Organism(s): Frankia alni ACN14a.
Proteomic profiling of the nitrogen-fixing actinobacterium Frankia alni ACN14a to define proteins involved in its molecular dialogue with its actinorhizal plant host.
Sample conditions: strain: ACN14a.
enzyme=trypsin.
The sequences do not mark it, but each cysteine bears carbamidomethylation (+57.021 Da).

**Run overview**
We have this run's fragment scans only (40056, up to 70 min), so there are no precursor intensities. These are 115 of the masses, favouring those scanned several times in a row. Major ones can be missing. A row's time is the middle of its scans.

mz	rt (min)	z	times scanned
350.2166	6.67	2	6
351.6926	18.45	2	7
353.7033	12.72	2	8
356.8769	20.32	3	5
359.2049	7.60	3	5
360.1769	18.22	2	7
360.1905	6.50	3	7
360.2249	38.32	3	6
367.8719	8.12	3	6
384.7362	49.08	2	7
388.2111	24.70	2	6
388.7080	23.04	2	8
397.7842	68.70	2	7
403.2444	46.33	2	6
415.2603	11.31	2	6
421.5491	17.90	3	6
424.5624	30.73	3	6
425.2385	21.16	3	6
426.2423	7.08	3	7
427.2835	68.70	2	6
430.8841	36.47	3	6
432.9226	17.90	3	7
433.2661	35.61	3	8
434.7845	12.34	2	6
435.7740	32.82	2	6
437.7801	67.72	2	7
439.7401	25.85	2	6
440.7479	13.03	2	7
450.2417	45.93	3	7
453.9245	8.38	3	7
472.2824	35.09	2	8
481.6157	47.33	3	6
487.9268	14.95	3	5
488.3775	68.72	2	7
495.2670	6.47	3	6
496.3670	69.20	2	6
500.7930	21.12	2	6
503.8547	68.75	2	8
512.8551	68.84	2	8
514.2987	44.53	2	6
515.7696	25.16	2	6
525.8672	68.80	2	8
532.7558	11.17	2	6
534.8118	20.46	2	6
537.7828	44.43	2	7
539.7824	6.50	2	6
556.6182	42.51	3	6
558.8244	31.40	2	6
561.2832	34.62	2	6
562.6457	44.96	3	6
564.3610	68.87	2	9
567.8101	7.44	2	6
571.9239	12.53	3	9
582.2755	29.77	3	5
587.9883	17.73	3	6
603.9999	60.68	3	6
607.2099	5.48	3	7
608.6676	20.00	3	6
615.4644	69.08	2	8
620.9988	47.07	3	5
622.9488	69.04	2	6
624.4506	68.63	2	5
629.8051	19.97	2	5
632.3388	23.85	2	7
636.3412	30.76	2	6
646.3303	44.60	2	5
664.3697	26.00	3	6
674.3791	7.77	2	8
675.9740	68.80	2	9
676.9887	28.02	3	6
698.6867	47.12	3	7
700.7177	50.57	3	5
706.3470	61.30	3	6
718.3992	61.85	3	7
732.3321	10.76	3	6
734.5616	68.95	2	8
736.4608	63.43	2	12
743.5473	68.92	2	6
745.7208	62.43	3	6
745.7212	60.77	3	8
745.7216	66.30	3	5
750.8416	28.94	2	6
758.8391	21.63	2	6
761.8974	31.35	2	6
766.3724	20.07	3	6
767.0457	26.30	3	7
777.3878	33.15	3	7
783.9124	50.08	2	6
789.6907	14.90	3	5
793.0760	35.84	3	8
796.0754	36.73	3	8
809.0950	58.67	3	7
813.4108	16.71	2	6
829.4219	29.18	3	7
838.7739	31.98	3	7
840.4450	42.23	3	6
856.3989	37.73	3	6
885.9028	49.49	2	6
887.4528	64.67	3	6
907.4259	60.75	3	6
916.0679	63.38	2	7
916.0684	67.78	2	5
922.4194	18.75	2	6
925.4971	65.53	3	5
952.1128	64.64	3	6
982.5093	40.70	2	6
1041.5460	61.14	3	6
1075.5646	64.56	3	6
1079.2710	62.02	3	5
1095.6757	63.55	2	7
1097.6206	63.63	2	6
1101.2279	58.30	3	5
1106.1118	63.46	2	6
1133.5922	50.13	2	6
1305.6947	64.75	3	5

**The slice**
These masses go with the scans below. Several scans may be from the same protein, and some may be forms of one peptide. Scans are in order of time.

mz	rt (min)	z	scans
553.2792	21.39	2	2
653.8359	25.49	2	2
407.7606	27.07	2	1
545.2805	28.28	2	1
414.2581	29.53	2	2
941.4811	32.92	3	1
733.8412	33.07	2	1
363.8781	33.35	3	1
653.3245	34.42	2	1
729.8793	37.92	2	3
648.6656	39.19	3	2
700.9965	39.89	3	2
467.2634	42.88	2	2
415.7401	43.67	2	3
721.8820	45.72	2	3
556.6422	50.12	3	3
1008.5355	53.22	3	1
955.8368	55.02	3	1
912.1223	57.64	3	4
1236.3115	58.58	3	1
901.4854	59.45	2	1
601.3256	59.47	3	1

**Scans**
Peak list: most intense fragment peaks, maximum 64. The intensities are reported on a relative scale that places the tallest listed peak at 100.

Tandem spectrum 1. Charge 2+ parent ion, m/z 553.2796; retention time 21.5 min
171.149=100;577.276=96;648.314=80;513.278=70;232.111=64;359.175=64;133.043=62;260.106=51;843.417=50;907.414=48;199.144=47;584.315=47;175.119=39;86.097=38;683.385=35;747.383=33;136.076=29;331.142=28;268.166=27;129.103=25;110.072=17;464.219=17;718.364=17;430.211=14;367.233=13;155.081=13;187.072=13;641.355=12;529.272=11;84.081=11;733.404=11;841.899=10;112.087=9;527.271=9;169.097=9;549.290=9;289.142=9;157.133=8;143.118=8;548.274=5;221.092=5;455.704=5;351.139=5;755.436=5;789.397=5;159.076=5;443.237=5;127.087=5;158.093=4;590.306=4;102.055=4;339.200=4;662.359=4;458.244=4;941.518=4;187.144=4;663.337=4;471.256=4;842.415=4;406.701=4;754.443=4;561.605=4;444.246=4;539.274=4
Best candidate: VVCVAPGTM[+15.9949]R
Probability correct: 99%
Alternatives: n/a
Source protein: 3-hydroxyacyl-CoA dehydrogenase type II (Short-chain type dehydrogenase/reductase) (FRAAL3518, Q0RJZ9)
Fragment matches:
m/z 171.15: a2
m/z 577.28: y5
m/z 648.31: y6
m/z 513.28: y5-64
m/z 359.18: b3
m/z 133.04: imm C(cam)
m/z 843.42: y8-64
m/z 907.41: y8
m/z 199.14: b2
m/z 584.32: y6-64
m/z 175.12: y1
m/z 683.39: y7-64
m/z 747.38: y7
m/z 331.14: internal-CVA
m/z 268.17: internal-VAP
m/z 430.21: internal-VCVA
m/z 112.09: imm R-17
m/z 289.14: y5^2
m/z 158.09: y1-17
m/z 458.24: b4
Further peaks fit a co-eluting peptide: GGTTAGAFGPGGR/2 at m/z 553.27, with y5 443.24, y6 590.31, y8 718.36, y9 789.40

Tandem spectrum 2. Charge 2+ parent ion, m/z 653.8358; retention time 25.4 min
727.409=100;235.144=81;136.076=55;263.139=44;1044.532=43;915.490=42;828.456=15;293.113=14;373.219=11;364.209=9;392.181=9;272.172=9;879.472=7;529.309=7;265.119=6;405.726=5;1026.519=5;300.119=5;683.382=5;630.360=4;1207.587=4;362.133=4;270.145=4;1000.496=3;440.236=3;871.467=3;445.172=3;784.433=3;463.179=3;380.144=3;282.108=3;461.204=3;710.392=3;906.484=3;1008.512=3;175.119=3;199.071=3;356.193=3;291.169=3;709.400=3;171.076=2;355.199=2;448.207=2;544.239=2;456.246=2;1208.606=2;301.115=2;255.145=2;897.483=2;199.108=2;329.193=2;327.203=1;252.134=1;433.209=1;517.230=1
Best candidate: VYESTPTGVTPR
Probability correct: 99%
Alternatives: n/a
Source protein: S-adenosyl methyltransferase (FRAAL1638, Q0RQ83)
Fragment matches:
m/z 727.41: y7
m/z 235.14: a2
m/z 136.08: imm Y
m/z 263.14: b2
m/z 1044.53: y10
m/z 915.49: y9
m/z 828.46: y8
m/z 293.11: internal-YE
m/z 373.22: y3
m/z 364.21: y7^2
m/z 392.18: b3
m/z 272.17: y2
m/z 529.31: y5
m/z 265.12: internal-YE-28
m/z 405.73: y8-18^2
m/z 1026.52: y10-18
m/z 630.36: y6
m/z 1207.59: y11
m/z 362.13: internal-YES-18
m/z 380.14: internal-YES
m/z 461.20: b4-18
m/z 175.12: y1
m/z 356.19: y3-17
m/z 709.40: y7-18
m/z 355.20: y7-18^2
m/z 456.25: internal-PTGVT
m/z 255.15: y2-17
m/z 897.48: y9-18
m/z 199.11: internal-TP

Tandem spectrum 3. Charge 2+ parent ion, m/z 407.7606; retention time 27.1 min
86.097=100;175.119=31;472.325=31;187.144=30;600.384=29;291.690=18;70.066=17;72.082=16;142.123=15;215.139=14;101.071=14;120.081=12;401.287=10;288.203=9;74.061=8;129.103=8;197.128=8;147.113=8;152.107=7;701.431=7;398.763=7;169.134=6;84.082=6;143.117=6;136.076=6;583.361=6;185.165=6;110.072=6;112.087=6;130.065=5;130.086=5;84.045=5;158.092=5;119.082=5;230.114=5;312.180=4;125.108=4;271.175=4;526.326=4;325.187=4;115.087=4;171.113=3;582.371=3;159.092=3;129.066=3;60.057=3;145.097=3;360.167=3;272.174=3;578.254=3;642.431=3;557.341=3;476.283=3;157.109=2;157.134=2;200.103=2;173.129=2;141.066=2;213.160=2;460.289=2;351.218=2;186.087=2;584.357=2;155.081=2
Best candidate: LTQAIIR
Probability correct: 99%
Alternatives: n/a
Source protein: Acetyltransferase (Partial match) (FRAAL0373, Q0RTP9)
Fragment matches:
m/z 86.10: imm L/I
m/z 175.12: y1
m/z 472.33: y4
m/z 187.14: a2
m/z 600.38: y5
m/z 215.14: b2
m/z 101.07: imm Q
m/z 401.29: y3
m/z 288.20: y2
m/z 74.06: imm T
m/z 197.13: b2-18
m/z 701.43: y6
m/z 583.36: y5-17
m/z 112.09: imm R-17
m/z 84.05: imm Q-17
m/z 158.09: y1-17
m/z 230.11: internal-TQ
m/z 271.18: y2-17
m/z 325.19: b3-18
m/z 157.11: y1-18
m/z 200.10: internal-QA
m/z 351.22: y6^2

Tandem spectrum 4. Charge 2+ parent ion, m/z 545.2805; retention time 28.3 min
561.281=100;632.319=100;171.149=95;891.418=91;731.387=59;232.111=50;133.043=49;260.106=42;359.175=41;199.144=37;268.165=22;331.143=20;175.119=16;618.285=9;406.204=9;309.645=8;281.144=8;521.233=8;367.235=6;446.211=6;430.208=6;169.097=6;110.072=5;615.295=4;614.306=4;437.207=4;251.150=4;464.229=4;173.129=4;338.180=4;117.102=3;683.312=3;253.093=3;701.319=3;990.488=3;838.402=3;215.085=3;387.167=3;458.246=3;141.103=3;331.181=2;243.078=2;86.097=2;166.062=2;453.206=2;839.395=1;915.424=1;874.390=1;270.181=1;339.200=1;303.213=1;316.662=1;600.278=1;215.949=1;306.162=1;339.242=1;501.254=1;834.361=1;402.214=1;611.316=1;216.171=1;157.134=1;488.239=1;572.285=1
Against scan 1, the neutral mass is about 16.00 Da lighter. Recurring here: scan 1's b2, b3, b4 and y1. Shifted by that mass, divided by the ion's charge: that scan's y5 to 561.28, y5^2 to 281.14, y6 to 632.32, y7 to 731.39, y8 to 891.42.
Best candidate: VVCVAPGTMR
Probability correct: 99%
Alternatives: n/a
Source protein: 3-hydroxyacyl-CoA dehydrogenase type II (Short-chain type dehydrogenase/reductase) (FRAAL3518, Q0RJZ9)
Fragment matches:
m/z 561.28: y5
m/z 632.32: y6
m/z 171.15: a2
m/z 891.42: y8
m/z 731.39: y7
m/z 232.11: internal-VC-28
m/z 133.04: imm C(cam)
m/z 260.11: internal-VC
m/z 359.18: b3
m/z 199.14: b2
m/z 268.17: internal-VAP
m/z 331.14: internal-CVA
m/z 175.12: y1
m/z 281.14: y5^2
m/z 446.21: y8^2
m/z 169.10: internal-AP
m/z 615.30: y6-17
m/z 614.31: y6-18
m/z 437.21: y8-18^2
m/z 464.23: y4
m/z 990.49: y9
m/z 458.25: b4
m/z 141.10: internal-AP-28
m/z 331.18: a3
m/z 874.39: y8-17
m/z 316.66: y6^2
m/z 306.16: y2
Further peaks fit a co-eluting peptide: TVHDFTVDTPDGSSR/3 at m/z 545.25, with b3 338.18, y4 406.20, b4 453.21, y5 521.23, b5 600.28, y6 618.29, y8 834.36, b8 915.42

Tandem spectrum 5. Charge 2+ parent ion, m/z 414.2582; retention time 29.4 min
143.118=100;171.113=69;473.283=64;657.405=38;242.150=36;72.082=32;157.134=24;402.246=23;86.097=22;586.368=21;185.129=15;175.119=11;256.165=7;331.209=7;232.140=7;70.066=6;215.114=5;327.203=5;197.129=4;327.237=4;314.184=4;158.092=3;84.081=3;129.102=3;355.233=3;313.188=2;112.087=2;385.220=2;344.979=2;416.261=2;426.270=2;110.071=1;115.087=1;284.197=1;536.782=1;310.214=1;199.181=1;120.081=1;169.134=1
Best candidate: AVALAAVGR
Probability correct: 99%
Alternatives: n/a
Source protein: S-adenosyl methyltransferase (FRAAL1638, Q0RQ83)
Fragment matches:
m/z 143.12: a2
m/z 171.11: b2
m/z 473.28: y5
m/z 657.41: y7
m/z 242.15: b3
m/z 72.08: imm V
m/z 157.13: internal-AL-28
m/z 402.25: y4
m/z 86.10: imm L/I
m/z 586.37: y6
m/z 185.13: internal-AL
m/z 175.12: y1
m/z 256.17: internal-ALA
m/z 331.21: y3
m/z 232.14: y2
m/z 215.11: y2-17
m/z 327.20: internal-ALAA
m/z 327.24: a4
m/z 314.18: y3-17
m/z 158.09: y1-17
m/z 355.23: b4
m/z 112.09: imm R-17
m/z 385.22: y4-17
m/z 426.27: b5
m/z 284.20: internal-VAL

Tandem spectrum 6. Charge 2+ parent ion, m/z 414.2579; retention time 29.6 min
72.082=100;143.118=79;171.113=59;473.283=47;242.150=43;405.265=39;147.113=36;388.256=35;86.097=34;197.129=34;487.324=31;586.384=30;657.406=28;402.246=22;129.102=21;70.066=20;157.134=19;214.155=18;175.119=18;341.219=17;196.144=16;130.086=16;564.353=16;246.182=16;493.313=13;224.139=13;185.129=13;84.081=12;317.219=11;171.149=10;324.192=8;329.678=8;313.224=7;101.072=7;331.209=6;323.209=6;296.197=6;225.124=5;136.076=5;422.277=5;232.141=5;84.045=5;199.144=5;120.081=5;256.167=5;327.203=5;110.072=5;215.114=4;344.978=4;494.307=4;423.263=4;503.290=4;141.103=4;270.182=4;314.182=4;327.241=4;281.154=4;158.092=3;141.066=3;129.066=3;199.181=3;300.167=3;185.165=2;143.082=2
Same precursor as scan 5 and at about the same time. Shared peaks include scan 5's b2, b3, y1, y2, y3, y4, y5 and y7.
Best candidate: AVALAAVGR
Probability correct: 99%
Alternatives: n/a
Source protein: S-adenosyl methyltransferase (FRAAL1638, Q0RQ83)
Fragment matches:
m/z 72.08: imm V
m/z 143.12: a2
m/z 171.11: b2
m/z 473.28: y5
m/z 242.15: b3
m/z 86.10: imm L/I
m/z 657.41: y7
m/z 402.25: y4
m/z 157.13: internal-AL-28
m/z 214.16: a3
m/z 175.12: y1
m/z 224.14: b3-18
m/z 185.13: internal-AL
m/z 331.21: y3
m/z 232.14: y2
m/z 256.17: internal-ALA
m/z 327.20: internal-ALAA
m/z 215.11: y2-17
m/z 314.18: y3-17
m/z 158.09: y1-17
m/z 143.08: internal-AA
Further peaks fit a co-eluting peptide: QLVVAAVK/2 at m/z 414.27, with y1 147.11, y2 246.18, y3 317.22, b3 341.22, y4 388.26, y5 487.32

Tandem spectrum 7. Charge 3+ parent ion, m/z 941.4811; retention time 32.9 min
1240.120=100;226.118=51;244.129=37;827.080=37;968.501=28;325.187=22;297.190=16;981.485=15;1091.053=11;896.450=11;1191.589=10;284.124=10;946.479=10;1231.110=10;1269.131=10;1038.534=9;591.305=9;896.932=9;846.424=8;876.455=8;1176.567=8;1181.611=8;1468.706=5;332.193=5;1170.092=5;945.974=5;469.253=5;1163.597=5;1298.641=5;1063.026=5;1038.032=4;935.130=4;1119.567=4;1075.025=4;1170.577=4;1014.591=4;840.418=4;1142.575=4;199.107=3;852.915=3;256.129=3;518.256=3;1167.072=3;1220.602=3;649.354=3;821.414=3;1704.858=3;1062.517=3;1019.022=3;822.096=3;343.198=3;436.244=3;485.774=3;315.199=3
Best candidate: AATVPGSYLAVSHVTADERAEQVHGAGK picked at isotope +1
Probability correct: 90%
Alternatives: n/a
Source protein: S-adenosyl methyltransferase (FRAAL1638, Q0RQ83)
Fragment matches:
m/z 1240.12: y24^2
m/z 226.12: b3-18
m/z 244.13: b3
m/z 325.19: b4-18
m/z 981.49: y19^2
m/z 896.45: y9
m/z 1191.59: y23^2
m/z 946.48: y18^2+i
m/z 1231.11: y24-18^2
m/z 1038.53: y20^2+i
m/z 591.31: y11^2
m/z 1181.61: y11
m/z 1468.71: y14
m/z 332.19: y4
m/z 945.97: y18^2
m/z 469.25: y5
m/z 1163.60: y11-18
m/z 1038.03: y20^2
m/z 935.13: p-18^3
m/z 1119.57: y21^2
m/z 852.92: y16^2
m/z 1704.86: y16
m/z 343.20: b4

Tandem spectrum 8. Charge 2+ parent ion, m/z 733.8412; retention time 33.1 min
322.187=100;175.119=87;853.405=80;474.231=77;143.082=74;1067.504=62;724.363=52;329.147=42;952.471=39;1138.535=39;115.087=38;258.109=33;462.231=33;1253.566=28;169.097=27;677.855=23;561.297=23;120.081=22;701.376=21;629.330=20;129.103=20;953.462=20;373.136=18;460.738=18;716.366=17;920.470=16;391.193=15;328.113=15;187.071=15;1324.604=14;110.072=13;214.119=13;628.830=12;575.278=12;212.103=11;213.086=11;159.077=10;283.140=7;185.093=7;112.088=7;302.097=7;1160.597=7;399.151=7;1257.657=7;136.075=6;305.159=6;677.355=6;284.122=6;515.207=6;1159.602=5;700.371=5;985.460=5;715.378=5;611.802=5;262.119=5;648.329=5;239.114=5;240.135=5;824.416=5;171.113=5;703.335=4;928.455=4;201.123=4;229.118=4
Best candidate: AAADADVEYVATDR
Probability correct: 99%
Alternatives: n/a
Source protein: Secreted lipase (FRAAL6675, Q0RB89)
Fragment matches:
m/z 175.12: y1
m/z 853.41: y7
m/z 143.08: b2
m/z 1067.50: y9
m/z 724.36: y6
m/z 329.15: b4
m/z 952.47: y8
m/z 1138.54: y10
m/z 115.09: a2
m/z 258.11: internal-AAD
m/z 462.23: y4
m/z 1253.57: y11
m/z 561.30: y5
m/z 373.14: internal-ADAD
m/z 391.19: y3
m/z 187.07: internal-AD
m/z 1324.60: y12
m/z 214.12: b3
m/z 159.08: internal-AD-28
m/z 112.09: imm R-17
m/z 302.10: internal-DAD
m/z 136.08: imm Y
m/z 515.21: b6
m/z 171.11: internal-VA
m/z 201.12: internal-VE-28
m/z 229.12: internal-VE

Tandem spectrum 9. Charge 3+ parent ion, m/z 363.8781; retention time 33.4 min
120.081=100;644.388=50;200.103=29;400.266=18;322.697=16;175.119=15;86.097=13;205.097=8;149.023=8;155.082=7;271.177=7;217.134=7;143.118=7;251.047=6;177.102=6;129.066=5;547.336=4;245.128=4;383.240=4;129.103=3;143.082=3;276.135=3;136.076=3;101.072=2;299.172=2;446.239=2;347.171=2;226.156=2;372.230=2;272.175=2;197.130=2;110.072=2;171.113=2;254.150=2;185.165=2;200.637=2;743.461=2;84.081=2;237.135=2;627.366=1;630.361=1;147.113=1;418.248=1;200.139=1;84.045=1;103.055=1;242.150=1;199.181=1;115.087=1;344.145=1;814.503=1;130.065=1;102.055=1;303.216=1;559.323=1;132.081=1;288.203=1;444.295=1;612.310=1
Best candidate: FGAAVPFPKR
Probability correct: 99%
Alternatives: n/a
Source protein: 3-hydroxyacyl-CoA dehydrogenase type II (Short-chain type dehydrogenase/reductase) (FRAAL3518, Q0RJZ9)
Fragment matches:
m/z 120.08: imm F
m/z 644.39: y5
m/z 200.10: internal-GAA
m/z 400.27: y3
m/z 322.70: y5^2
m/z 175.12: y1
m/z 205.10: b2
m/z 217.13: internal-PF-28
m/z 143.12: internal-AV-28
m/z 177.10: a2
m/z 129.07: internal-GA
m/z 547.34: y4
m/z 245.13: internal-PF
m/z 383.24: y3-17
m/z 143.08: internal-AA
m/z 276.14: b3
m/z 101.07: internal-GA-28
m/z 299.17: internal-GAAV
m/z 446.24: b5
m/z 347.17: b4
m/z 226.16: internal-PK
m/z 372.23: y6^2
m/z 197.13: internal-VP
m/z 171.11: internal-AV
m/z 200.64: y3^2
m/z 743.46: y6
m/z 84.08: imm K-17
m/z 627.37: y5-17
m/z 418.25: a5
m/z 242.15: internal-AAV
m/z 115.09: internal-AA-28
m/z 303.22: y2

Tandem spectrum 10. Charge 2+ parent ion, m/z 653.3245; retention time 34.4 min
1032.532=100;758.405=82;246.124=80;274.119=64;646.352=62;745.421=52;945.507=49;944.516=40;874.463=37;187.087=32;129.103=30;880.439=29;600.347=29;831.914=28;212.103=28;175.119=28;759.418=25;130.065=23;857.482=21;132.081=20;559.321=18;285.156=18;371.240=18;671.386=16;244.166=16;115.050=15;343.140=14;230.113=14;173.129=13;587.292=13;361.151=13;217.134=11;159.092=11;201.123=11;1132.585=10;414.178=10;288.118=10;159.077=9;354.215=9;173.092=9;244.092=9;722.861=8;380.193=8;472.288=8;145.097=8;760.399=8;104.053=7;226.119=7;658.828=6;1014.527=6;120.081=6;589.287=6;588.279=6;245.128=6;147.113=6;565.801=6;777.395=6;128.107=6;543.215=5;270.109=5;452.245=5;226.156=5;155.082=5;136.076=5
Best candidate: SWSAEVSSTPVR
Probability correct: 99%
Alternatives: n/a
Source protein: Acetyltransferase (Partial match) (FRAAL0373, Q0RTP9)
Fragment matches:
m/z 1032.53: y10
m/z 246.12: a2
m/z 274.12: b2
m/z 646.35: y6
m/z 745.42: y7
m/z 945.51: y9
m/z 874.46: y8
m/z 175.12: y1
m/z 559.32: y5
m/z 371.24: y3
m/z 343.14: b3-18
m/z 361.15: b3
m/z 159.09: imm W
m/z 414.18: b4-18
m/z 288.12: internal-SAE
m/z 159.08: internal-SA
m/z 354.22: y3-17
m/z 472.29: y4
m/z 1014.53: y10-18
m/z 543.22: b5-18
m/z 270.11: internal-SAE-18

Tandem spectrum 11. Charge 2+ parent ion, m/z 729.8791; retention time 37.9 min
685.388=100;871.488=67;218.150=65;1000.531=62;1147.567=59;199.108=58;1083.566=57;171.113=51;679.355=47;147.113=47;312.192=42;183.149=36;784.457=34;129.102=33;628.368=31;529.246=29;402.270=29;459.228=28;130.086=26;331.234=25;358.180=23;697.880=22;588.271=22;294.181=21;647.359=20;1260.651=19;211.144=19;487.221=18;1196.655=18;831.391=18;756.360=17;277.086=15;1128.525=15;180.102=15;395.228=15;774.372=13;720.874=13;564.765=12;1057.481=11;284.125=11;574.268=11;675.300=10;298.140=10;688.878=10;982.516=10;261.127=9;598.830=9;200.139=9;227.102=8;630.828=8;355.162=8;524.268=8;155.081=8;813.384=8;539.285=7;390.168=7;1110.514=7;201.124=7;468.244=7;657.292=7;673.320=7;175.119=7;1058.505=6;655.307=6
Best candidate: TPIM[+15.9949]ESVGPEALAK
Probability correct: 99%
Alternatives: n/a
Source protein: 3-hydroxyacyl-CoA dehydrogenase type II (Short-chain type dehydrogenase/reductase) (FRAAL3518, Q0RJZ9)
Fragment matches:
m/z 685.39: y7
m/z 871.49: y9
m/z 218.15: y2
m/z 1000.53: y10
m/z 1147.57: y11
m/z 199.11: b2
m/z 1083.57: y11-64
m/z 171.11: a2
m/z 679.36: y13^2
m/z 147.11: y1
m/z 312.19: b3
m/z 183.15: internal-PI-28
m/z 784.46: y8
m/z 129.10: y1-18
m/z 628.37: y6
m/z 402.27: y4
m/z 459.23: b4
m/z 130.09: y1-17
m/z 331.23: y3
m/z 358.18: internal-PIM[+15.9949]
m/z 697.88: p-64^2
m/z 588.27: b5
m/z 294.18: b3-18
m/z 647.36: y13-64^2
m/z 1260.65: y12
m/z 211.14: internal-PI
m/z 487.22: internal-PIM[+15.9949]E
m/z 1196.66: y12-64
m/z 831.39: b8
m/z 756.36: b7-18
m/z 277.09: internal-M[+15.9949]E
m/z 1128.53: b11
m/z 395.23: b4-64
m/z 774.37: b7
m/z 720.87: p-18^2
m/z 1057.48: b10
m/z 284.13: internal-GPE
m/z 675.30: b6
m/z 298.14: internal-PEA
m/z 982.52: y10-18
m/z 261.13: internal-IM[+15.9949]
m/z 598.83: y12-64^2
m/z 200.14: y2-18
m/z 227.10: internal-PE
m/z 630.83: y12^2
m/z 355.16: internal-GPEA
m/z 524.27: b5-64
m/z 155.08: internal-GP
m/z 813.38: b8-18
m/z 390.17: internal-IM[+15.9949]E
m/z 1110.51: b11-18
m/z 201.12: y2-17
m/z 657.29: b6-18
m/z 673.32: internal-PIM[+15.9949]ESV

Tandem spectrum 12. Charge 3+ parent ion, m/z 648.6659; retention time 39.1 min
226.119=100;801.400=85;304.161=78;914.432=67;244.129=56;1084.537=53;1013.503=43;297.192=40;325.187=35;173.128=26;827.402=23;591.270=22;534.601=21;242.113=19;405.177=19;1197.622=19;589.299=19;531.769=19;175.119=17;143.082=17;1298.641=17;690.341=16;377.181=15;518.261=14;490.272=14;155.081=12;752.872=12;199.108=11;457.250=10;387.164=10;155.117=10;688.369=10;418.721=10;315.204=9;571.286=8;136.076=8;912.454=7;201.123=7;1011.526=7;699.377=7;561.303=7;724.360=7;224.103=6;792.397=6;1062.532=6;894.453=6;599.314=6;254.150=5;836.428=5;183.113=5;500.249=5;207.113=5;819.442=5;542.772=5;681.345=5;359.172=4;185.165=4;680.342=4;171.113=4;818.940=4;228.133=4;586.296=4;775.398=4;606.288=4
Best candidate: AATVPGSYLAVSHVTADER
Probability correct: 99%
Alternatives: n/a
Source protein: S-adenosyl methyltransferase (FRAAL1638, Q0RQ83)
Fragment matches:
m/z 226.12: b3-18
m/z 801.40: y15^2
m/z 304.16: y2
m/z 914.43: y8
m/z 244.13: b3
m/z 1084.54: y10
m/z 1013.50: y9
m/z 325.19: b4-18
m/z 173.13: internal-TV-28
m/z 827.40: y7
m/z 591.27: y5
m/z 242.11: internal-PGS
m/z 405.18: internal-PGSY
m/z 1197.62: y11
m/z 589.30: internal-PGSYLA
m/z 175.12: y1
m/z 143.08: b2
m/z 690.34: y6
m/z 518.26: internal-PGSYL
m/z 155.08: internal-PG
m/z 752.87: y14^2
m/z 136.08: imm Y
m/z 201.12: internal-TV
m/z 724.36: y13^2
m/z 224.10: internal-PGS-18
m/z 792.40: y15-18^2
m/z 599.31: y11^2
m/z 254.15: internal-VPG
m/z 183.11: internal-TV-18
m/z 542.77: y10^2
m/z 171.11: internal-AV

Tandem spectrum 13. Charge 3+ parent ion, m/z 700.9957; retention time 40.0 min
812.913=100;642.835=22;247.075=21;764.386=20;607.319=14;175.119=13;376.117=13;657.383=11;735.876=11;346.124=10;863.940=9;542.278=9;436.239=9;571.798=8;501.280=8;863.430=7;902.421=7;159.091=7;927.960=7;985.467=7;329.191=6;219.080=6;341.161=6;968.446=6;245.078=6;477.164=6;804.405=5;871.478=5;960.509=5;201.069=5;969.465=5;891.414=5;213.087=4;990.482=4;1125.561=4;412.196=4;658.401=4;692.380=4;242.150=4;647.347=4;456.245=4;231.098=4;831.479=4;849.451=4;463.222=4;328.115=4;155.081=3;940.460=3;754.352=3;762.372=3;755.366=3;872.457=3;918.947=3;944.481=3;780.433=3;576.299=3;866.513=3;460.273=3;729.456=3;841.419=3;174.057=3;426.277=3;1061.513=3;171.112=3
Best candidate: MDETPGWAAGVDVDRPSAAR
Probability correct: 99%
Alternatives: n/a
Source protein: S-adenosyl methyltransferase (FRAAL1638, Q0RQ83)
Fragment matches:
m/z 812.91: y16^2
m/z 642.84: y13^2
m/z 247.08: b2
m/z 764.39: y15^2
m/z 607.32: y12^2
m/z 175.12: y1
m/z 376.12: b3
m/z 657.38: y6
m/z 735.88: y14^2
m/z 346.12: internal-DET
m/z 436.24: y8^2
m/z 571.80: y11^2
m/z 501.28: y5
m/z 863.43: y17^2
m/z 159.09: imm W
m/z 927.96: y18^2
m/z 985.47: y19^2
m/z 329.19: y6^2
m/z 219.08: a2
m/z 341.16: internal-PGW
m/z 245.08: internal-DE
m/z 477.16: b4
m/z 804.41: y16-17^2
m/z 871.48: y8
m/z 969.47: y9-17
m/z 213.09: internal-ET-18
m/z 1125.56: y11-17
m/z 412.20: internal-PGWA
m/z 231.10: internal-ET
m/z 328.12: internal-DET-18
m/z 155.08: internal-PG
m/z 918.95: y18-18^2

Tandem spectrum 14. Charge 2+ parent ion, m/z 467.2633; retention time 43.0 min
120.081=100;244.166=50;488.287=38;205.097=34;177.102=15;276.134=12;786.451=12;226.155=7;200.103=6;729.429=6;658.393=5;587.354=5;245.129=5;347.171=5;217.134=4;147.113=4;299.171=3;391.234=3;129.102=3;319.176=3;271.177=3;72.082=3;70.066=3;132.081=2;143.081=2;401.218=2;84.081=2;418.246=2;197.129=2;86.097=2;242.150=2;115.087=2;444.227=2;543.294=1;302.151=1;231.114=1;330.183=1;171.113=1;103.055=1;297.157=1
Against scan 9, this peptide measures about 156.10 Da lighter. Recurring here: scan 9's b2, b3 and b4. Moved by the same mass: that scan's y2 to 147.11 (y1 here), y3 to 244.17 (y2 here), y4 to 391.23 (y3 here), y5 to 488.29 (y4 here), y6 to 587.35 (y5 here).
Best candidate: FGAAVPFPK
Probability correct: 99%
Alternatives: n/a
Source protein: 3-hydroxyacyl-CoA dehydrogenase type II (Short-chain type dehydrogenase/reductase) (FRAAL3518, Q0RJZ9)
Fragment matches:
m/z 120.08: imm F
m/z 244.17: y2
m/z 488.29: y4
m/z 205.10: b2
m/z 177.10: a2
m/z 276.13: b3
m/z 786.45: y8
m/z 226.16: y2-18
m/z 200.10: internal-GAA
m/z 729.43: y7
m/z 658.39: y6
m/z 587.35: y5
m/z 245.13: internal-PF
m/z 347.17: b4
m/z 217.13: internal-PF-28
m/z 147.11: y1
m/z 299.17: internal-GAAV
m/z 391.23: y3
m/z 129.10: y1-18
m/z 319.18: a4
m/z 72.08: imm V
m/z 70.07: imm P
m/z 143.08: internal-AA
m/z 84.08: imm K-17
m/z 197.13: internal-VP
m/z 242.15: internal-AAV
m/z 115.09: internal-AA-28
m/z 543.29: b6
m/z 171.11: internal-AV

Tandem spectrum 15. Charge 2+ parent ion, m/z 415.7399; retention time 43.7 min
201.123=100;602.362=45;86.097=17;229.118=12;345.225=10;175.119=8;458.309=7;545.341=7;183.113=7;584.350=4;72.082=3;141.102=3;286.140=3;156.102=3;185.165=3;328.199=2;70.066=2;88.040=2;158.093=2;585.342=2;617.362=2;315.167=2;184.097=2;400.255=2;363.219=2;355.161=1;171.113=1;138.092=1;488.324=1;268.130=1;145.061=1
Best candidate: DLGSLGIR
Probability correct: 99%
Alternatives: n/a
Source protein: 3-hydroxyacyl-CoA dehydrogenase type II (Short-chain type dehydrogenase/reductase) (FRAAL3518, Q0RJZ9)
Fragment matches:
m/z 201.12: a2
m/z 602.36: y6
m/z 86.10: imm L/I
m/z 229.12: b2
m/z 345.23: y3
m/z 175.12: y1
m/z 458.31: y4
m/z 545.34: y5
m/z 584.35: y6-18
m/z 286.14: b3
m/z 328.20: y3-17
m/z 88.04: a1
m/z 158.09: y1-17
m/z 315.17: internal-GSLG
m/z 355.16: b4-18
m/z 171.11: internal-LG
m/z 268.13: b3-18
m/z 145.06: internal-GS

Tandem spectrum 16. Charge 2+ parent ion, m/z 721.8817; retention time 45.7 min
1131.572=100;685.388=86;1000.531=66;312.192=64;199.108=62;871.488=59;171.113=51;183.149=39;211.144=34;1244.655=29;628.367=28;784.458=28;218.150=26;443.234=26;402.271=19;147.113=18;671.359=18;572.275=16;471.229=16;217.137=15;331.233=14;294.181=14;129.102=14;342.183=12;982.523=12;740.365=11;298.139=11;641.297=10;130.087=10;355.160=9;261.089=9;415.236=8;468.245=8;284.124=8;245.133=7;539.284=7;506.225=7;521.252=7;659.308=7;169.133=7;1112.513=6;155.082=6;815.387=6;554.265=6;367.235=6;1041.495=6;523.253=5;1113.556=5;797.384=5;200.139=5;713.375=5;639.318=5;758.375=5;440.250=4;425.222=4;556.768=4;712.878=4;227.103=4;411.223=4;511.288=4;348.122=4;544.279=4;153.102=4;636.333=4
Compared with scan 11, this peptide measures about 15.99 Da lighter. The peaks in common include that scan's y2, y3, y4, y6, y7, y8, y9 and y10. Moved by the same mass: scan 11's b4 to 443.23, b5 to 572.28, b6 to 659.31, b7 to 758.38, b10 to 1041.50.
Best candidate: TPIMESVGPEALAK
Probability correct: 99%
Alternatives: n/a
Source protein: 3-hydroxyacyl-CoA dehydrogenase type II (Short-chain type dehydrogenase/reductase) (FRAAL3518, Q0RJZ9)
Fragment matches:
m/z 1131.57: y11
m/z 685.39: y7
m/z 1000.53: y10
m/z 312.19: b3
m/z 199.11: b2
m/z 871.49: y9
m/z 171.11: a2
m/z 183.15: internal-PI-28
m/z 211.14: internal-PI
m/z 1244.66: y12
m/z 628.37: y6
m/z 784.46: y8
m/z 218.15: y2
m/z 443.23: b4
m/z 402.27: y4
m/z 147.11: y1
m/z 671.36: y13^2
m/z 572.28: b5
m/z 471.23: internal-PIME
m/z 217.14: internal-IM-28
m/z 331.23: y3
m/z 294.18: b3-18
m/z 129.10: y1-18
m/z 342.18: internal-PIM
m/z 982.52: y10-18
m/z 740.37: b7-18
m/z 298.14: internal-PEA
m/z 641.30: b6-18
m/z 130.09: y1-17
m/z 355.16: internal-GPEA
m/z 261.09: internal-ME
m/z 415.24: a4
m/z 284.12: internal-GPE
m/z 245.13: internal-IM
m/z 659.31: b6
m/z 155.08: internal-GP
m/z 554.27: b5-18
m/z 1041.50: b10
m/z 1113.56: y11-18
m/z 797.38: b8-18
m/z 200.14: y2-18
m/z 713.38: p-17^2
m/z 758.38: b7
m/z 425.22: b4-18
m/z 712.88: p-18^2
m/z 227.10: internal-PE
m/z 411.22: internal-PEAL
m/z 348.12: internal-MES
m/z 544.28: a5

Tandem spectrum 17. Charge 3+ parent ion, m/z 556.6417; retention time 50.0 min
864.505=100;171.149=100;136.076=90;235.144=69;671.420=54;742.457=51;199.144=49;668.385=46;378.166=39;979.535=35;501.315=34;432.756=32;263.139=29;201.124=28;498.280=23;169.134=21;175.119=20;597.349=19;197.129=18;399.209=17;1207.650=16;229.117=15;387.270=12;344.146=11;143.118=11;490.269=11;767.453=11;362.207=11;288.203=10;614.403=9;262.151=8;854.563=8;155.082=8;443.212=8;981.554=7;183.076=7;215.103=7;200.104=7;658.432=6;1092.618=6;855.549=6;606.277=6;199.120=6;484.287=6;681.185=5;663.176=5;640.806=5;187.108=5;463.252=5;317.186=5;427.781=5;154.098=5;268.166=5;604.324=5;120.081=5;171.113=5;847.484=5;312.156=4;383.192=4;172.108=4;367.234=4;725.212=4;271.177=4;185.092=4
Best candidate: VVYVDIDPVAVVHSR
Probability correct: 99%
Alternatives: n/a
Source protein: S-adenosyl methyltransferase (FRAAL1638, Q0RQ83)
Fragment matches:
m/z 864.51: y8
m/z 171.15: a2
m/z 136.08: imm Y
m/z 235.14: internal-VY-28
m/z 199.14: b2
m/z 668.39: y6
m/z 378.17: internal-YVD
m/z 979.54: y9
m/z 432.76: y8^2
m/z 263.14: internal-VY
m/z 201.12: internal-DI-28
m/z 498.28: y4
m/z 169.13: internal-PV-28
m/z 175.12: y1
m/z 597.35: y5
m/z 197.13: internal-PV
m/z 399.21: y3
m/z 1207.65: y11
m/z 229.12: internal-DI
m/z 344.15: internal-DID
m/z 143.12: internal-VA-28
m/z 490.27: y9^2
m/z 767.45: y7
m/z 362.21: b3
m/z 262.15: y2
m/z 443.21: internal-VDID
m/z 215.10: internal-VD
m/z 1092.62: y10
m/z 187.11: internal-VD-28
m/z 268.17: internal-PVA
m/z 604.32: y11^2
m/z 171.11: internal-VA
m/z 847.48: y8-17
m/z 312.16: internal-DPV
m/z 383.19: internal-DPVA
m/z 367.23: internal-PVAV

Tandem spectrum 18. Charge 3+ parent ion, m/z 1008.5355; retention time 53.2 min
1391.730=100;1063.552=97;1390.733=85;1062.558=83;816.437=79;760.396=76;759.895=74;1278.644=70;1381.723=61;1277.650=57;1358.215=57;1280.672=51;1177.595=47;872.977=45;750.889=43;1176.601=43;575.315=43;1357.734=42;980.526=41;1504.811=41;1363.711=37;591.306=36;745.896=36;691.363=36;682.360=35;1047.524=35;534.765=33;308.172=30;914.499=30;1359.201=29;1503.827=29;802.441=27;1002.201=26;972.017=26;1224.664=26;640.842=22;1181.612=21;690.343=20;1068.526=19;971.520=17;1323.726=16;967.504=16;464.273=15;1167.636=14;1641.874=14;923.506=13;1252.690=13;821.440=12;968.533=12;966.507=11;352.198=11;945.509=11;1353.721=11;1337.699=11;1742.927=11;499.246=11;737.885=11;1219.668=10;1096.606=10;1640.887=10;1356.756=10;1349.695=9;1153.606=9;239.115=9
Best candidate: RLGHPSEYGALVTHILTNPYLNGETIR picked at isotope +2
Probability correct: 60%
Alternatives: RLGHPSEYGALVTHILTNPYLN[+0.9840]GETIR picked at isotope +1 [40%]
A deamidated peptide is hard to tell from a heavier isotope of the unmodified one.
Source protein: 3-hydroxyacyl-CoA dehydrogenase type II (Short-chain type dehydrogenase/reductase) (FRAAL3518, Q0RJZ9)
Fragment matches for the first candidate:
m/z 1391.73: y12+i
m/z 1063.55: y9+i
m/z 1390.73: y12
m/z 1062.56: y9
m/z 816.44: b15^2
m/z 760.40: b14^2+i
m/z 759.90: b14^2
m/z 1278.64: y11+i
m/z 1381.72: b13
m/z 1277.65: y11
m/z 1280.67: b12
m/z 1177.60: y10+i
m/z 872.98: b16^2
m/z 750.89: b14-18^2
m/z 1176.60: y10
m/z 575.32: y5
m/z 980.53: b18^2
m/z 1363.71: b13-18
m/z 591.31: b11^2
m/z 691.36: b13^2
m/z 682.36: b13-18^2
m/z 534.77: b10^2
m/z 308.17: internal-LGH
m/z 914.50: b17-18^2
m/z 1359.20: b25-17^2
m/z 1503.83: y13
m/z 802.44: y7
m/z 1002.20: p-17^3
m/z 972.02: b18-17^2
m/z 640.84: b12^2
m/z 1181.61: b11
m/z 1068.53: b10
m/z 971.52: b18-18^2
m/z 464.27: b4
m/z 923.51: b17^2
m/z 968.53: y17-18^2
m/z 352.20: internal-THI
m/z 1353.72: a13
m/z 499.25: b9^2
m/z 1640.89: y14
m/z 1153.61: a11
m/z 239.12: internal-TH

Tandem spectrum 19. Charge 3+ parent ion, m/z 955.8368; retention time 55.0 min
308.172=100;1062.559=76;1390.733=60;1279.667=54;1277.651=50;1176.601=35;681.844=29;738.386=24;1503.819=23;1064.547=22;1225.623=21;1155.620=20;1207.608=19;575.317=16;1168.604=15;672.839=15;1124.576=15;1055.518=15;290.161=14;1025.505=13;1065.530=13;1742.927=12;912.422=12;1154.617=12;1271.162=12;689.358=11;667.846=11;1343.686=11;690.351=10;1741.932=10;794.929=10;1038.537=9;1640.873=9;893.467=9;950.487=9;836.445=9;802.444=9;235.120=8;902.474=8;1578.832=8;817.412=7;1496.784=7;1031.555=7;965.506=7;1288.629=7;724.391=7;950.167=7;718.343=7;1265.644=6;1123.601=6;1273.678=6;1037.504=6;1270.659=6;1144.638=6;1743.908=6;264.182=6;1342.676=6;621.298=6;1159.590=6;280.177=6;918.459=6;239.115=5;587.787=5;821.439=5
Best candidate: LGHPSEYGALVTHILTNPYLNGETIR
Probability correct: 99%
Alternatives: n/a
Source protein: 3-hydroxyacyl-CoA dehydrogenase type II (Short-chain type dehydrogenase/reductase) (FRAAL3518, Q0RJZ9)
Fragment matches:
m/z 308.17: b3
m/z 1062.56: y9
m/z 1390.73: y12
m/z 1279.67: y23^2
m/z 1277.65: y11
m/z 1176.60: y10
m/z 681.84: b13^2
m/z 738.39: b14^2
m/z 1503.82: y13
m/z 1225.62: b12
m/z 1207.61: b12-18
m/z 575.32: y5
m/z 672.84: b13-18^2
m/z 1124.58: b11
m/z 290.16: b3-18
m/z 1025.51: b10
m/z 1742.93: y15+i
m/z 912.42: b9
m/z 1271.16: y23-17^2
m/z 689.36: y6
m/z 1741.93: y15
m/z 794.93: b15^2
m/z 1640.87: y14
m/z 893.47: b17-18^2
m/z 836.45: b16-18^2
m/z 802.44: y7
m/z 235.12: internal-HP
m/z 902.47: b17^2
m/z 965.51: y8
m/z 950.17: p-17^3
m/z 1270.66: y23-18^2
m/z 621.30: b6
m/z 280.18: a3
m/z 239.12: internal-TH

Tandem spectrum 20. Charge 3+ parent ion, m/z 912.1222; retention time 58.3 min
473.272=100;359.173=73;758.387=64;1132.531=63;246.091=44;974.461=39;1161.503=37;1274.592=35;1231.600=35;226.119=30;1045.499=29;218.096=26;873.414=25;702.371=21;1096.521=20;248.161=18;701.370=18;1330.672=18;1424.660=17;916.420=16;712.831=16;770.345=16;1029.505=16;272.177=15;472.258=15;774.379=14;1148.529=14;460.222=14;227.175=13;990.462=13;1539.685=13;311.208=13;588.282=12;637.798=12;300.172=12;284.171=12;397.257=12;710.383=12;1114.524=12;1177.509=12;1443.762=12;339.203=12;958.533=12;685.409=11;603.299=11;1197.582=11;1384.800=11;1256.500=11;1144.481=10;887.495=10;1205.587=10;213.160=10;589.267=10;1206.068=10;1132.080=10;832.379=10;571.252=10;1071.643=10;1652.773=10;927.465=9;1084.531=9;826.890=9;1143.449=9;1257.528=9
Best candidate: unknown
A peptide near this m/z would explain some peaks: NMITGAAQMDGAILVVSATDGPM[+15.9949]PQTK/3 at m/z 911.79, with b2 246.09, y2 248.16, b3 359.17, b4 460.22, y4 473.27, b6 588.28, y7 774.38, y9 990.46, y11 1148.53, b12 1161.50, b13 1274.59

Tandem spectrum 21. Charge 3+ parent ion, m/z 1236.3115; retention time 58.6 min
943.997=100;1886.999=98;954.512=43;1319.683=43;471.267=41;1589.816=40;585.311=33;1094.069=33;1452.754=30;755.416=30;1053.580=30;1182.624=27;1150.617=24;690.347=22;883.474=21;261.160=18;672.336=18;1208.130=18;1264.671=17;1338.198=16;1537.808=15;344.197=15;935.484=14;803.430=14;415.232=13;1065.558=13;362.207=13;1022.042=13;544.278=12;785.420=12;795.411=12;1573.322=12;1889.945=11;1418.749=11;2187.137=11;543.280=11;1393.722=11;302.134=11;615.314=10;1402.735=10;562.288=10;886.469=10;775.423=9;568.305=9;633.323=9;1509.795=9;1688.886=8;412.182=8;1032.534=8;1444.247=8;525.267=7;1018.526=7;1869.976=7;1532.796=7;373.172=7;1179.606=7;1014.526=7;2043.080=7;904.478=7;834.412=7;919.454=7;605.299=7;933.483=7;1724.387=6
Best candidate: FLTAEAGITQFLDLGSGVPTVGNVHEVAQGINPQAR
Probability correct: 99%
Alternatives: n/a
Source protein: S-adenosyl methyltransferase (FRAAL1638, Q0RQ83)
Fragment matches:
m/z 944.00: y18^2
m/z 1887.00: y18
m/z 954.51: y9
m/z 1319.68: y12
m/z 471.27: y4
m/z 1589.82: y15
m/z 585.31: y5
m/z 1094.07: y22^2
m/z 1452.75: y28^2
m/z 755.42: y7
m/z 1053.58: y10
m/z 1182.62: y11
m/z 1150.62: y23^2
m/z 690.35: b7
m/z 883.47: y8
m/z 261.16: b2
m/z 672.34: b7-18
m/z 1208.13: y24^2
m/z 1264.67: y25^2
m/z 1338.20: y26^2
m/z 1537.81: y30^2
m/z 344.20: b3-18
m/z 935.48: y18-17^2
m/z 803.43: b8
m/z 415.23: b4-18
m/z 1065.56: y21^2
m/z 362.21: b3
m/z 1022.04: y20^2
m/z 544.28: b5-18
m/z 785.42: b8-18
m/z 795.41: y15^2
m/z 1573.32: y31^2
m/z 1418.75: y13
m/z 2187.14: y22
m/z 1393.72: y27-17^2
m/z 302.13: internal-TAE
m/z 615.31: b6-18
m/z 562.29: b5
m/z 886.47: b9-18
m/z 633.32: b6
m/z 1688.89: y16
m/z 1032.53: b10
m/z 1444.25: y28-17^2
m/z 1532.80: y14
m/z 373.17: internal-TAEA
m/z 1179.61: b11
m/z 1014.53: b10-18
m/z 2043.08: y20
m/z 904.48: b9

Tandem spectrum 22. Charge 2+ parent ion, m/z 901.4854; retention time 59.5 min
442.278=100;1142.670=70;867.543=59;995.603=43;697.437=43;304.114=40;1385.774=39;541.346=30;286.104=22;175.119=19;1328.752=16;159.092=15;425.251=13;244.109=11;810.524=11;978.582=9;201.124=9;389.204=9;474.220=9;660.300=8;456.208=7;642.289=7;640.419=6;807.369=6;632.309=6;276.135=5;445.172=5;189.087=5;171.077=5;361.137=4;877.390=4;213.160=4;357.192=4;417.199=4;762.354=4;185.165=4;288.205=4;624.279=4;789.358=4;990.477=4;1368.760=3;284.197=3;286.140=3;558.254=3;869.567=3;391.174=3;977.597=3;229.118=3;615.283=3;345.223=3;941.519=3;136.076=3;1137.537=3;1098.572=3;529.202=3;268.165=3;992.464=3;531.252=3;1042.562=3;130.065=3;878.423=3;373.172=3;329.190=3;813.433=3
Best candidate: TSDIGWFQGLGVVPGLR
Probability correct: 99%
Alternatives: n/a
Source protein: Acetyltransferase (Partial match) (FRAAL0373, Q0RTP9)
Fragment matches:
m/z 442.28: y4
m/z 1142.67: y11
m/z 867.54: y9
m/z 995.60: y10
m/z 697.44: y7
m/z 304.11: b3
m/z 1385.77: y13
m/z 541.35: y5
m/z 286.10: b3-18
m/z 175.12: y1
m/z 1328.75: y12
m/z 159.09: imm W
m/z 425.25: y4-17
m/z 244.11: internal-GW
m/z 810.52: y8
m/z 978.58: y10-17
m/z 201.12: internal-DI-28
m/z 389.20: a4
m/z 474.22: b5
m/z 660.30: b6
m/z 456.21: b5-18
m/z 642.29: b6-18
m/z 640.42: y6
m/z 807.37: b7
m/z 632.31: a6
m/z 276.14: internal-FQ
m/z 189.09: b2
m/z 171.08: b2-18
m/z 357.19: internal-IGW
m/z 417.20: b4
m/z 288.21: y2
m/z 789.36: b7-18
m/z 286.14: internal-DIG
m/z 391.17: internal-GWF
m/z 229.12: internal-DI
m/z 345.22: y3
m/z 268.17: internal-PGL
m/z 373.17: internal-SDIG

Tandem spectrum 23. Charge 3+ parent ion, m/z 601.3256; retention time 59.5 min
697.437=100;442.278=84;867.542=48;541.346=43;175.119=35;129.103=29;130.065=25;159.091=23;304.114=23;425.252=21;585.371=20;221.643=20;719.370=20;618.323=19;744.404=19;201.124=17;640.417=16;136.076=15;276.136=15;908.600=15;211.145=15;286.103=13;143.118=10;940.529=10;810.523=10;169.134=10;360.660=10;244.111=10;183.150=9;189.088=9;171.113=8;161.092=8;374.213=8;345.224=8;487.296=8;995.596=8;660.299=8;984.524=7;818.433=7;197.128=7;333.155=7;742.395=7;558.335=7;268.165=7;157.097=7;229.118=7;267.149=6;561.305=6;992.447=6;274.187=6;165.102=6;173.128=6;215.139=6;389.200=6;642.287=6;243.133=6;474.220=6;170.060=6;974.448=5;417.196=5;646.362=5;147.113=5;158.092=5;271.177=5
Same neutral mass as scan 22, at another charge and at about the same time. Shared peaks include scan 22's y3, y4, y5, y6, y7, y8, y9 and y10.
Best candidate: TSDIGWFQGLGVVPGLR
Probability correct: 99%
Alternatives: n/a
Source protein: Acetyltransferase (Partial match) (FRAAL0373, Q0RTP9)
Fragment matches:
m/z 697.44: y7
m/z 442.28: y4
m/z 867.54: y9
m/z 541.35: y5
m/z 175.12: y1
m/z 129.10: internal-GV-28
m/z 159.09: imm W
m/z 304.11: b3
m/z 425.25: y4-17
m/z 221.64: y4^2
m/z 201.12: internal-DI-28
m/z 640.42: y6
m/z 276.14: internal-FQ
m/z 286.10: b3-18
m/z 143.12: internal-IG-28
m/z 810.52: y8
m/z 169.13: internal-VP-28
m/z 189.09: b2
m/z 171.11: internal-IG
m/z 161.09: a2
m/z 345.22: y3
m/z 995.60: y10
m/z 660.30: b6
m/z 197.13: internal-VP
m/z 333.16: internal-FQG
m/z 268.17: internal-PGL
m/z 157.10: internal-GV
m/z 229.12: internal-DI
m/z 992.45: b9
m/z 389.20: a4
m/z 642.29: b6-18
m/z 474.22: b5
m/z 417.20: b4
m/z 158.09: y1-17
m/z 271.18: y5^2
Further peaks fit a co-eluting peptide: YGLVNVLTPVGEALAGAR/3 at m/z 600.67, with y4 374.21, y5 487.30, y6 558.34, y8 744.40

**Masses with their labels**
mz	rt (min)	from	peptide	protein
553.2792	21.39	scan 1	VVCVAPGTM[+15.9949]R	3-hydroxyacyl-CoA dehydrogenase type II (Short-chain type dehydrogenase/reductase) (Q0RJZ9)
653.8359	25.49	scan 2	VYESTPTGVTPR	S-adenosyl methyltransferase (Q0RQ83)
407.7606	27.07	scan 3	LTQAIIR	Acetyltransferase (Partial match) (Q0RTP9)
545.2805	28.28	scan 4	VVCVAPGTMR	3-hydroxyacyl-CoA dehydrogenase type II (Short-chain type dehydrogenase/reductase) (Q0RJZ9)
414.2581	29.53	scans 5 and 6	AVALAAVGR	S-adenosyl methyltransferase (Q0RQ83)
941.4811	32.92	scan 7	AATVPGSYLAVSHVTADERAEQVHGAGK picked at isotope +1	S-adenosyl methyltransferase (Q0RQ83)
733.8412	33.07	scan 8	AAADADVEYVATDR	Secreted lipase (Q0RB89)
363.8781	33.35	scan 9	FGAAVPFPKR	3-hydroxyacyl-CoA dehydrogenase type II (Short-chain type dehydrogenase/reductase) (Q0RJZ9)
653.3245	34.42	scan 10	SWSAEVSSTPVR	Acetyltransferase (Partial match) (Q0RTP9)
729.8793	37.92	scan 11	TPIM[+15.9949]ESVGPEALAK	3-hydroxyacyl-CoA dehydrogenase type II (Short-chain type dehydrogenase/reductase) (Q0RJZ9)
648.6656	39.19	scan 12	AATVPGSYLAVSHVTADER	S-adenosyl methyltransferase (Q0RQ83)
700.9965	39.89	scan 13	MDETPGWAAGVDVDRPSAAR	S-adenosyl methyltransferase (Q0RQ83)
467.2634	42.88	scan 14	FGAAVPFPK	3-hydroxyacyl-CoA dehydrogenase type II (Short-chain type dehydrogenase/reductase) (Q0RJZ9)
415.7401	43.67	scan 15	DLGSLGIR	3-hydroxyacyl-CoA dehydrogenase type II (Short-chain type dehydrogenase/reductase) (Q0RJZ9)
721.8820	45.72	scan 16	TPIMESVGPEALAK	3-hydroxyacyl-CoA dehydrogenase type II (Short-chain type dehydrogenase/reductase) (Q0RJZ9)
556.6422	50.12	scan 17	VVYVDIDPVAVVHSR	S-adenosyl methyltransferase (Q0RQ83)
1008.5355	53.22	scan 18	RLGHPSEYGALVTHILTNPYLNGETIR picked at isotope +2 (uncertain)	3-hydroxyacyl-CoA dehydrogenase type II (Short-chain type dehydrogenase/reductase) (Q0RJZ9)
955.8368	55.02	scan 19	LGHPSEYGALVTHILTNPYLNGETIR	3-hydroxyacyl-CoA dehydrogenase type II (Short-chain type dehydrogenase/reductase) (Q0RJZ9)
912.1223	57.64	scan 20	unassigned	-
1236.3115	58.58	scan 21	FLTAEAGITQFLDLGSGVPTVGNVHEVAQGINPQAR	S-adenosyl methyltransferase (Q0RQ83)
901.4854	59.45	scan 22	TSDIGWFQGLGVVPGLR	Acetyltransferase (Partial match) (Q0RTP9)
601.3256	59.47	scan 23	TSDIGWFQGLGVVPGLR	Acetyltransferase (Partial match) (Q0RTP9)

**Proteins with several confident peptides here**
- Scans 1, 4, 9, 11, 14, 15, 16, 18 and 19: 7 peptides of 3-hydroxyacyl-CoA dehydrogenase type II (Short-chain type dehydrogenase/reductase) (FRAAL3518, Q0RJZ9). These scans cover residues 179-246 of its 256 residues.
- Scans 2, 5, 6, 7, 12, 13, 17 and 21: 7 peptides of S-adenosyl methyltransferase (FRAAL1638, Q0RQ83). These scans cover residues 1-20, 66-116, 180-219 and 263-271 of its 272 residues.
- Scans 3, 10, 22 and 23: 3 peptides of Acetyltransferase (Partial match) (FRAAL0373, Q0RTP9). These scans cover residues 92-108 and 175-193 of its 212 residues.